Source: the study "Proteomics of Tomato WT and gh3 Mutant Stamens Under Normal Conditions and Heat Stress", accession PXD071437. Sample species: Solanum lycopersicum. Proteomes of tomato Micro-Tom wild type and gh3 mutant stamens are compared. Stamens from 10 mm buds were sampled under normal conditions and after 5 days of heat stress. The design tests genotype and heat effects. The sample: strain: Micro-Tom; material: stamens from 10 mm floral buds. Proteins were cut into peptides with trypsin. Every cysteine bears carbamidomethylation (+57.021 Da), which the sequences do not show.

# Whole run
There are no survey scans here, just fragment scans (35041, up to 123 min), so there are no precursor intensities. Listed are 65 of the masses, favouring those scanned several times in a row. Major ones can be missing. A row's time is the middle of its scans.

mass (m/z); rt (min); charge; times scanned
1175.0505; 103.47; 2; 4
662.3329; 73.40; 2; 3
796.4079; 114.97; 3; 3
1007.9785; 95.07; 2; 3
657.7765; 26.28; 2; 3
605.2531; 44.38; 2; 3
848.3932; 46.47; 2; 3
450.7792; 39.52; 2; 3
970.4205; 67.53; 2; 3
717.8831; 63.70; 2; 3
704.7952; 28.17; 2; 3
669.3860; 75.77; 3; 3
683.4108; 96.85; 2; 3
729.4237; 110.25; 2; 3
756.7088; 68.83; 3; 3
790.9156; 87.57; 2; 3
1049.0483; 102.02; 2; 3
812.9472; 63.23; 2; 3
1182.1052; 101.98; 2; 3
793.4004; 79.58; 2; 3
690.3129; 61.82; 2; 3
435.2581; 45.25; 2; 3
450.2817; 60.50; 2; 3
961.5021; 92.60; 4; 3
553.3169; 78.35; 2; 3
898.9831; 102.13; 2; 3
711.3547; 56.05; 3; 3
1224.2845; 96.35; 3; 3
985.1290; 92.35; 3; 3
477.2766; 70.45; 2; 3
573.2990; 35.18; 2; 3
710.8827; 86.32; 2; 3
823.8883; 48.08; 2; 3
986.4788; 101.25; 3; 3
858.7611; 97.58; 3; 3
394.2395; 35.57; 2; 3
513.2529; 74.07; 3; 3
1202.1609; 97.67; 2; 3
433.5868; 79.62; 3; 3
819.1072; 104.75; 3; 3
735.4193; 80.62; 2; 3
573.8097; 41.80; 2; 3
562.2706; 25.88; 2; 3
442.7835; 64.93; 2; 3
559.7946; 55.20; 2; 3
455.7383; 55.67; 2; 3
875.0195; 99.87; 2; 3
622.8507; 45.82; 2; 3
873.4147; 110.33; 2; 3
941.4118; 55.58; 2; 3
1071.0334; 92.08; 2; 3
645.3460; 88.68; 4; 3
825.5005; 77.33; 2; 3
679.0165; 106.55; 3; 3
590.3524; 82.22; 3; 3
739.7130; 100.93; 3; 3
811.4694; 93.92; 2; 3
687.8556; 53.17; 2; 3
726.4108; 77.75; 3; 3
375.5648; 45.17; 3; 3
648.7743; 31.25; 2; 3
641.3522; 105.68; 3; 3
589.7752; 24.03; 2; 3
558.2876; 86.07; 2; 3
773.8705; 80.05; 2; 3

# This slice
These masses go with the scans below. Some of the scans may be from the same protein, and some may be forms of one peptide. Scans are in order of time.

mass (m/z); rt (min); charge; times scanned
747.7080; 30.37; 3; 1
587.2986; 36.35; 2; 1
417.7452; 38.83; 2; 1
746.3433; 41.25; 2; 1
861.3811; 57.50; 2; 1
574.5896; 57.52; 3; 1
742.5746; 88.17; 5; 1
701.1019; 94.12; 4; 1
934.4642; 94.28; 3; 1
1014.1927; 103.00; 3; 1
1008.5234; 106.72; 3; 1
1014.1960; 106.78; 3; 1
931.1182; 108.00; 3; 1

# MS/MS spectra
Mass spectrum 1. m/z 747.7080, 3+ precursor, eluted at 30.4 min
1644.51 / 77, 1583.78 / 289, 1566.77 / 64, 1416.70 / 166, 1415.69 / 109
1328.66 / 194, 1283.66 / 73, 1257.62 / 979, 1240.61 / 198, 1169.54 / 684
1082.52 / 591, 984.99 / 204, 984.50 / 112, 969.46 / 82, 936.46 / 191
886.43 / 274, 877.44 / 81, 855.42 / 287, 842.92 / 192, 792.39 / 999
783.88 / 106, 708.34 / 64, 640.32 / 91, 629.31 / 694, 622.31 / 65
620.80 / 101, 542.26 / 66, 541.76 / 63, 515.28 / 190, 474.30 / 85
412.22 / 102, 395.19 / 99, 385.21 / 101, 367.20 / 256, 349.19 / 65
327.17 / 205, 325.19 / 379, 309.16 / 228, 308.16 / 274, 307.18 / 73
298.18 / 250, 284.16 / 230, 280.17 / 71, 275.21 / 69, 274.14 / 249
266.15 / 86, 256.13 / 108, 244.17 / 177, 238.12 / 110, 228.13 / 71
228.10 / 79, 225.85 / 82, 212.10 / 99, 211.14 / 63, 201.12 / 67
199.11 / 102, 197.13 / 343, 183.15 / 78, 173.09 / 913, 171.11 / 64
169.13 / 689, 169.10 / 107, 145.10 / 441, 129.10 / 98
Peptide candidates: no peptide assigned

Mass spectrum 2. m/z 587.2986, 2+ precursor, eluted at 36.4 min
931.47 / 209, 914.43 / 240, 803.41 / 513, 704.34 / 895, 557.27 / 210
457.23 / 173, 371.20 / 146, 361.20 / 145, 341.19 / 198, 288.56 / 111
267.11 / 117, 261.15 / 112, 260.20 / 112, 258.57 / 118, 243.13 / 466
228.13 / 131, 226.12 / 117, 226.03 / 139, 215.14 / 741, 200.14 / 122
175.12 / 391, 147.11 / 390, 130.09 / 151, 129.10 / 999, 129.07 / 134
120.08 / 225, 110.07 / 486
Peptide candidates:
  LEQVFSEHGK, 99%
Source protein: RRM domain-containing protein (A0A3Q7FPR2)
Marked peaks: 110.07 imm. H, 120.08 imm. F, 129.10 y1-H2O, 130.09 y1-NH3, 147.11 y1, 200.14 int. QV-CO, 215.14 a2, 228.13 int. QV, 243.13 b2, 267.11 int. EH, 341.19 y3, 371.20 b3, 457.23 y8-H2O 2+, 557.27 y5, 704.34 y6, 803.41 y7, 914.43 y8-NH3, 931.47 y8

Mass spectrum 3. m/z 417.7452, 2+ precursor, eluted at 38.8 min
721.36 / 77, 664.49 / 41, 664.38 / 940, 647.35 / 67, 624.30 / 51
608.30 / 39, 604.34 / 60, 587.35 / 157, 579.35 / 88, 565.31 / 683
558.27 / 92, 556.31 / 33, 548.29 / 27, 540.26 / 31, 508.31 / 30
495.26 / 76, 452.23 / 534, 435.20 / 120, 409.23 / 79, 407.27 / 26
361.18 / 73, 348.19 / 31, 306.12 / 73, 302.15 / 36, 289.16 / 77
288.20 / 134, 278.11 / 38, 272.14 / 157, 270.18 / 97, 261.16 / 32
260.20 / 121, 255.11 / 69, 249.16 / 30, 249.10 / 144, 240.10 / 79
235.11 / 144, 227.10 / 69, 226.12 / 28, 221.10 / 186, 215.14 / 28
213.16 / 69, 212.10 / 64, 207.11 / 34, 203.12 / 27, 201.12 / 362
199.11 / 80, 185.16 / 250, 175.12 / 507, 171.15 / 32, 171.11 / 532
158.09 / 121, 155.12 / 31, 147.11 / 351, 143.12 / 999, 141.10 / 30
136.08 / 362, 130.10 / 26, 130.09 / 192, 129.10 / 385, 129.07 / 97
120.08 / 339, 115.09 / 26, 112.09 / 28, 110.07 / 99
Peptide candidates:
  AVVLYNR, 98%
Source protein: RRM domain-containing protein (A0A3Q7FPR2)
Marked peaks: 112.09 imm. R-NH3, 136.08 imm. Y, 143.12 a2, 158.09 y1-NH3, 171.11 b2, 175.12 y1, 185.16 int. VL-CO, 213.16 int. VL, 270.18 b3, 272.14 y2-NH3, 278.11 int. YN, 289.16 y2, 435.20 y3-NH3, 452.23 y3, 565.31 y4, 647.35 y5-NH3, 664.38 y5

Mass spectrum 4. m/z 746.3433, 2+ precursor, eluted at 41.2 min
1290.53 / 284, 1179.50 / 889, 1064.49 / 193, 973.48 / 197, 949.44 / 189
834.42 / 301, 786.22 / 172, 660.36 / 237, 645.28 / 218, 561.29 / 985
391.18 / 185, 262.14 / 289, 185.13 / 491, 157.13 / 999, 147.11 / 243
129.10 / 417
Peptide candidates:
  ALQDDDSSVGLEDK, 99%
Source protein: RRM domain-containing protein (A0A3Q7FPR2)
Marked peaks: 129.10 y1-H2O, 147.11 y1, 157.13 a2, 185.13 b2, 262.14 y2, 391.18 y3, 561.29 y5, 645.28 y12-H2O 2+, 660.36 y6, 834.42 y8, 1064.49 y10, 1179.50 y11, 1290.53 y12-NH3

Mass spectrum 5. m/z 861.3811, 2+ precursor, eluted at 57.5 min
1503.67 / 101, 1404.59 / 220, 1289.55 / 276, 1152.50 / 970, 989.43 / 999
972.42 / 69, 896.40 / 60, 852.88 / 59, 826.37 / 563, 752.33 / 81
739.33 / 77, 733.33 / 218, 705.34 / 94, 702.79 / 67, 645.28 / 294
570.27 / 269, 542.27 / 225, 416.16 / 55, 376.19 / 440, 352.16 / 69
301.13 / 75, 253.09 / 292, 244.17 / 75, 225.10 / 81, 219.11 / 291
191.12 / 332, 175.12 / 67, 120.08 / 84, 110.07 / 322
Peptide candidates:
  AFVDHYYSTFDSNR, 99%
Source protein: NTF2 domain-containing protein (LOC101266683, A0A3Q7FC69)
Marked peaks: 110.07 imm. H, 120.08 imm. F, 175.12 y1, 191.12 a2, 219.11 b2, 225.10 int. DH-CO, 253.09 int. DH, 301.13 int. HY, 352.16 int. VDH, 376.19 y3, 416.16 int. DHY, 542.27 a5, 570.27 b5, 645.28 y10 2+, 702.79 y11 2+, 705.34 a6, 733.33 b6, 739.33 y6, 752.33 y12 2+, 826.37 y7, 852.88 p-NH3 2+, 896.40 b7, 972.42 y8-NH3, 989.43 y8, 1152.50 y9, 1289.55 y10, 1404.59 y11, 1503.67 y12

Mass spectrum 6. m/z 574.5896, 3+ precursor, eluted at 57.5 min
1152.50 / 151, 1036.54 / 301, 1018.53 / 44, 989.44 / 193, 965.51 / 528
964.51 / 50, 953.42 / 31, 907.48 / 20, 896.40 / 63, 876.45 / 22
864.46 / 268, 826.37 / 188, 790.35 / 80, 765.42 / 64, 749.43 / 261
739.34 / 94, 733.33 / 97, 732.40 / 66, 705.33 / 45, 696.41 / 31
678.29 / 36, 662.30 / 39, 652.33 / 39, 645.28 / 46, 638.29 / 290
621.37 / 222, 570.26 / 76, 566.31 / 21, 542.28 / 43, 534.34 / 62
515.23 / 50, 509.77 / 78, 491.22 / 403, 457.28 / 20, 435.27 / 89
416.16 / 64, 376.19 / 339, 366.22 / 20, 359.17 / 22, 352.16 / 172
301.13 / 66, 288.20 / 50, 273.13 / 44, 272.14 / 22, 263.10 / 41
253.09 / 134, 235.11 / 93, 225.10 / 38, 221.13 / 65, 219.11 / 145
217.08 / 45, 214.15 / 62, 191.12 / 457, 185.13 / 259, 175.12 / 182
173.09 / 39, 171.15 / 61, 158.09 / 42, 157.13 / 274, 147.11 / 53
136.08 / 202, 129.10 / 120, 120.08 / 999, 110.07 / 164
The same neutral mass as scan 5, in a different charge state and at about the same time. Shared peaks include scan 5's b7, y1, y3, y6, y7, y8, y9 and y10 2+.
Peptide candidates:
  AFVDHYYSTFDSNR, 99%
Source protein: NTF2 domain-containing protein (LOC101266683, A0A3Q7FC69)
Marked peaks: 110.07 imm. H, 120.08 imm. F, 136.08 imm. Y, 158.09 y1-NH3, 175.12 y1, 191.12 a2, 219.11 b2, 225.10 int. DH-CO, 235.11 int. FD-CO, 253.09 int. DH, 263.10 int. FD, 272.14 y2-NH3, 273.13 int. HY-CO, 301.13 int. HY, 352.16 int. VDH, 359.17 y3-NH3, 376.19 y3, 416.16 int. DHY, 491.22 y4, 515.23 int. VDHY, 542.28 a5, 570.26 b5, 638.29 y5, 645.28 y10 2+, 705.33 a6, 733.33 b6, 739.34 y6, 826.37 y7, 896.40 b7, 989.44 y8, 1152.50 y9

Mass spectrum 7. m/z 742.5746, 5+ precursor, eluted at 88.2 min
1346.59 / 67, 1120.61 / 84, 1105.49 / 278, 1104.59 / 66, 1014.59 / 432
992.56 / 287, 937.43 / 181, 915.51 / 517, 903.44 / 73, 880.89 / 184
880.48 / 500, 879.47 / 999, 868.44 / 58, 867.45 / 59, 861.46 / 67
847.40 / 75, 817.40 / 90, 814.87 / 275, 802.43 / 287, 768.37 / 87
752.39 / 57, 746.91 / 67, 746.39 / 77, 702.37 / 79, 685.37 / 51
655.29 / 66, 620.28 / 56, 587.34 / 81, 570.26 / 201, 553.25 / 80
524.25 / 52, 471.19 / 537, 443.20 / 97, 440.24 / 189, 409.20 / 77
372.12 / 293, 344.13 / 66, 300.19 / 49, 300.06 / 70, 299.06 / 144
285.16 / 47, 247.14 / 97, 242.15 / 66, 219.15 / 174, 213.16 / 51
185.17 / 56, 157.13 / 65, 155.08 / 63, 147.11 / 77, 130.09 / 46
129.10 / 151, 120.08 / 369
Peptide candidates:
  HHINTVDCQPSGPAGGMLVFVSGNLQLPGEQHALK, 90%
Source protein: NTF2 domain-containing protein (LOC101266683, A0A3Q7FC69)
Marked peaks: 120.08 imm. F, 129.10 y1-H2O, 130.09 y1-NH3, 147.11 y1, 285.16 int. GNL, 409.20 b7 2+, 440.24 y8 2+, 553.25 b9 2+, 620.28 int. PGEQHA, 702.37 b6, 746.39 y14 2+, 814.87 b16 2+, 817.40 b7, 861.46 y8-H2O, 879.47 y8, 992.56 y9, 1105.49 b9, 1120.61 y10, 1346.59 b12

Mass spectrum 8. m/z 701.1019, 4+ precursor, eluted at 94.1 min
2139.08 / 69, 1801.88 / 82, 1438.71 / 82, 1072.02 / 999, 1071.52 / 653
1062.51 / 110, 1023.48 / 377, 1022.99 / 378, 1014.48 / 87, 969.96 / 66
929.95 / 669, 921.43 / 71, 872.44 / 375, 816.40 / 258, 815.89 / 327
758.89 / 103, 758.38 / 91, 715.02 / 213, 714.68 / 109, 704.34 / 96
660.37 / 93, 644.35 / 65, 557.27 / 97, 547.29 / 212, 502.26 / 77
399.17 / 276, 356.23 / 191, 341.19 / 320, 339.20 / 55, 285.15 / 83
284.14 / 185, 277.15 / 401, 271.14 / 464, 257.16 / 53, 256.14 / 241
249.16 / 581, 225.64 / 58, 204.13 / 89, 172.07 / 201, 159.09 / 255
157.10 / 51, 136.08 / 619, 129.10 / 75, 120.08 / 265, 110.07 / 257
Against scan 2, this peptide measures about 1627.80 Da heavier. Shared peaks include scan 2's y3, y5 and y6.
Peptide candidates:
  IYVGNIPWDIDDARLEQVFSEHGK, 99%
Source protein: RRM domain-containing protein (A0A3Q7FPR2)
Marked peaks: 110.07 imm. H, 120.08 imm. F, 129.10 y1-H2O, 136.08 imm. Y, 157.10 int. VG, 159.09 imm. W, 172.07 int. GN, 204.13 y2, 249.16 a2, 256.14 int. PW-CO, 271.14 int. VGN, 277.15 b2, 284.14 int. PW, 285.15 int. GNI, 341.19 y3, 399.17 int. PWD, 547.29 b5, 557.27 y5, 660.37 b6, 704.34 y6, 714.68 y18 3+, 715.02 y18 3+ isotope, 758.38 y13 2+, 758.89 y13 2+ isotope, 815.89 y14 2+, 872.44 y15 2+, 921.43 y16-NH3 2+, 929.95 y16 2+, 1014.48 y17-NH3 2+, 1022.99 y17 2+, 1062.51 y18-H2O 2+, 1071.52 y18 2+, 1072.02 y18 2+ isotope

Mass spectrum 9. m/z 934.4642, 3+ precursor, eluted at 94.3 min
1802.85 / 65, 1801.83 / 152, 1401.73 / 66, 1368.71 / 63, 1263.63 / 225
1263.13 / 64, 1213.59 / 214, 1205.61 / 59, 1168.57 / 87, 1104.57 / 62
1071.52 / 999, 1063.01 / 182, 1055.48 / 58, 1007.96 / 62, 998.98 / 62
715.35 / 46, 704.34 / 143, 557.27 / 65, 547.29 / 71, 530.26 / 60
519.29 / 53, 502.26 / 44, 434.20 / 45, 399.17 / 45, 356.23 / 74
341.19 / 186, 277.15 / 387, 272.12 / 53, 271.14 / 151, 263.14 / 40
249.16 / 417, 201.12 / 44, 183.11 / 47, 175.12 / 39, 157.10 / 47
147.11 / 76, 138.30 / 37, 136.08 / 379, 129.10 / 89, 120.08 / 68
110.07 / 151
The same neutral mass as scan 8, at another charge and at about the same time. Recurring here: scan 8's b2, b5, y3, y5, y6 and y18 2+.
Peptide candidates:
  IYVGNIPWDIDDARLEQVFSEHGK, 90%
Source protein: RRM domain-containing protein (A0A3Q7FPR2)
Marked peaks: 110.07 imm. H, 120.08 imm. F, 129.10 y1-H2O, 136.08 imm. Y, 147.11 y1, 157.10 int. VG, 249.16 a2, 263.14 int. YV, 271.14 int. VGN, 277.15 b2, 341.19 y3, 399.17 int. PWD, 434.20 int. YVGN, 530.26 b5-NH3, 547.29 b5, 557.27 y5, 704.34 y6, 1063.01 y18-NH3 2+, 1071.52 y18 2+, 1213.59 y21 2+, 1263.13 y22 2+

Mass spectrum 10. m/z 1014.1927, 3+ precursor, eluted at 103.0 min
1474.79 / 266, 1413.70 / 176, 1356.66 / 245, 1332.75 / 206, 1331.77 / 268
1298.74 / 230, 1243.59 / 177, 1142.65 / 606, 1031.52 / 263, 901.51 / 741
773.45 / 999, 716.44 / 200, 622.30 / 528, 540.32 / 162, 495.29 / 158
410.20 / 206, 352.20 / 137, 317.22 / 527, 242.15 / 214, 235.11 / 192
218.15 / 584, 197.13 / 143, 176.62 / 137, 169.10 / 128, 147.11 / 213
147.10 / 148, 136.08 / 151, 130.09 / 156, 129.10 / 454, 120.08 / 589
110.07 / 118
Peptide candidates:
  AGLANLYQEASM[Oxidation]LSFEGVQIQGAQSIVAK isolated at M+1, 90%
Source protein: NTF2 domain-containing protein (LOC101266683, A0A3Q7FC69)
Marked peaks: 120.08 imm. F, 129.10 y1-H2O, 130.09 y1-NH3, 136.08 imm. Y, 147.11 y1, 218.15 y2, 235.11 int. SF, 242.15 b3, 317.22 y3, 410.20 b5-NH3, 540.32 b6, 773.45 y8, 901.51 y9, 1031.52 b10, 1142.65 y11, 1298.74 y13

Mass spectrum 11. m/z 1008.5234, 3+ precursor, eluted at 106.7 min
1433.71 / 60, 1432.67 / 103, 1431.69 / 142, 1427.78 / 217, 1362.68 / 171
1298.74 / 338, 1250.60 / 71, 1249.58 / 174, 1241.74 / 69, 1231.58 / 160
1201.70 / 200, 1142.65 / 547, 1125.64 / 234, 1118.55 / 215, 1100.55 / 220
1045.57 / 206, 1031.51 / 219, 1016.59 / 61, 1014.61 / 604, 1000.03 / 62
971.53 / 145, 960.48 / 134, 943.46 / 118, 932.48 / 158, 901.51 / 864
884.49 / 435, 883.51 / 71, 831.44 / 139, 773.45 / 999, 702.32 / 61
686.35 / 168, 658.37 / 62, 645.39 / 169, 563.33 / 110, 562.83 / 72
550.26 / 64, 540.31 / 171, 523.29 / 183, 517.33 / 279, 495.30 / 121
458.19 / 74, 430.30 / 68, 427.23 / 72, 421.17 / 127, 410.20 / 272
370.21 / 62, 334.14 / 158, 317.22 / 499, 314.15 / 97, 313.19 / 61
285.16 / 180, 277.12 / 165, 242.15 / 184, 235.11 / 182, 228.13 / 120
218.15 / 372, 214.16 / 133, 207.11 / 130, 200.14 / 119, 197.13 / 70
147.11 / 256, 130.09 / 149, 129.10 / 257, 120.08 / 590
Peptide candidates:
  AGLANLYQEASMLSFEGVQIQGAQSIVAK, 99%
Source protein: NTF2 domain-containing protein (LOC101266683, A0A3Q7FC69)
Marked peaks: 120.08 imm. F, 129.10 y1-H2O, 130.09 y1-NH3, 147.11 y1, 200.14 y2-H2O, 207.11 int. SF-CO, 214.16 a3, 218.15 y2, 228.13 int. NL, 235.11 int. SF, 242.15 b3, 277.12 int. FE, 285.16 int. GVQ, 313.19 b4, 317.22 y3, 334.14 int. FEG, 370.21 int. QIQ, 410.20 b5-NH3, 421.17 int. YQE, 427.23 b5, 430.30 y4, 517.33 y5, 523.29 b6-NH3, 540.31 b6, 562.83 y11-H2O 2+, 645.39 y6, 686.35 b7-NH3, 773.45 y8, 831.44 b8, 883.51 y9-H2O, 884.49 y9-NH3, 901.51 y9, 932.48 a9, 943.46 b9-NH3, 960.48 b9, 1014.61 y10, 1031.51 b10, 1100.55 b11-H2O, 1118.55 b11, 1125.64 y11-NH3, 1142.65 y11, 1231.58 b12-H2O, 1241.74 y12, 1249.58 b12, 1298.74 y13, 1362.68 b13, 1427.78 y14, 1431.69 b14-H2O, 1432.67 b14-NH3

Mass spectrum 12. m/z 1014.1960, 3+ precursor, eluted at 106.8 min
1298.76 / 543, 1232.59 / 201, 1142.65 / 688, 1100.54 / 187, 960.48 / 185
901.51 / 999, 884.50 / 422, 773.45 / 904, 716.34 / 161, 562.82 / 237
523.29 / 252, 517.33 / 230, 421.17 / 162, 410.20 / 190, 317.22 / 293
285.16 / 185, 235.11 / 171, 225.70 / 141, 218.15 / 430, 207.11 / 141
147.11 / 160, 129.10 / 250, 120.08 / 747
Peptide candidates:
  AGLANLYQEASM[Oxidation]LSFEGVQIQGAQSIVAK isolated at M+1, 90%
Source protein: NTF2 domain-containing protein (LOC101266683, A0A3Q7FC69)
Marked peaks: 120.08 imm. F, 129.10 y1-H2O, 147.11 y1, 207.11 int. SF-CO, 218.15 y2, 235.11 int. SF, 285.16 int. GVQ, 317.22 y3, 410.20 b5-NH3, 421.17 int. YQE, 517.33 y5, 523.29 b6-NH3, 562.82 y11-H2O 2+, 773.45 y8, 901.51 y9, 960.48 b9, 1100.54 b11-H2O, 1142.65 y11, 1298.76 y13

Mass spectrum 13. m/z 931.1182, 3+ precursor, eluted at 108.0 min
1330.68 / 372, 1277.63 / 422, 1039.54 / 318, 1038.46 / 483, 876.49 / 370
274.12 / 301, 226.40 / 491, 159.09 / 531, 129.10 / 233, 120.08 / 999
Peptide candidates:
  FSQMFHLM[Oxidation]PTPQGSFYVLNDIFR, 30%
  FSQM[Oxidation]FHLMPTPQGSFYVLNDIFR, 30%
  none of these, 40%
These differ only in where the modification sits.
Source protein: NTF2 domain-containing protein (LOC101266683, A0A3Q7FC69), if the peptide is right
Marked peaks, taking the likeliest candidate: 120.08 imm. F, 876.49 y7, 1038.46 b8, 1039.54 y8, 1330.68 y11

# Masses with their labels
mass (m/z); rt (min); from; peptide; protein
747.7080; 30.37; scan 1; unknown; -
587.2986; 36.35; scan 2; LEQVFSEHGK; RRM domain-containing protein (A0A3Q7FPR2)
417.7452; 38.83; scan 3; AVVLYNR; RRM domain-containing protein (A0A3Q7FPR2)
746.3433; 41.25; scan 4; ALQDDDSSVGLEDK; RRM domain-containing protein (A0A3Q7FPR2)
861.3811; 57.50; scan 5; AFVDHYYSTFDSNR; NTF2 domain-containing protein (A0A3Q7FC69)
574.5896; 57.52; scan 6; AFVDHYYSTFDSNR; NTF2 domain-containing protein (A0A3Q7FC69)
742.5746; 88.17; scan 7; HHINTVDCQPSGPAGGMLVFVSGNLQLPGEQHALK; NTF2 domain-containing protein (A0A3Q7FC69)
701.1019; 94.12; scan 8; IYVGNIPWDIDDARLEQVFSEHGK; RRM domain-containing protein (A0A3Q7FPR2)
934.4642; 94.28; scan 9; IYVGNIPWDIDDARLEQVFSEHGK; RRM domain-containing protein (A0A3Q7FPR2)
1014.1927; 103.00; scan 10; AGLANLYQEASM[Oxidation]LSFEGVQIQGAQSIVAK isolated at M+1; NTF2 domain-containing protein (A0A3Q7FC69)
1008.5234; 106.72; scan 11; AGLANLYQEASMLSFEGVQIQGAQSIVAK; NTF2 domain-containing protein (A0A3Q7FC69)
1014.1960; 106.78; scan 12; AGLANLYQEASM[Oxidation]LSFEGVQIQGAQSIVAK isolated at M+1; NTF2 domain-containing protein (A0A3Q7FC69)
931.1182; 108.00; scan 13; FSQMFHLM[Oxidation]PTPQGSFYVLNDIFR (only a guess); NTF2 domain-containing protein (A0A3Q7FC69), if the peptide is right

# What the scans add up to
- Scans 2, 3, 4, 8 and 9: 4 peptides of RRM domain-containing protein (A0A3Q7FPR2). These scans cover residues 67-80, 174-180 and 213-236 of its 296 residues.
- Scans 5, 6, 7, 10, 11 and 12: 3 peptides of NTF2 domain-containing protein (LOC101266683, A0A3Q7FC69). These scans cover residues 9-51 and 62-96 of its 123 residues. Scan 13 may belong here too.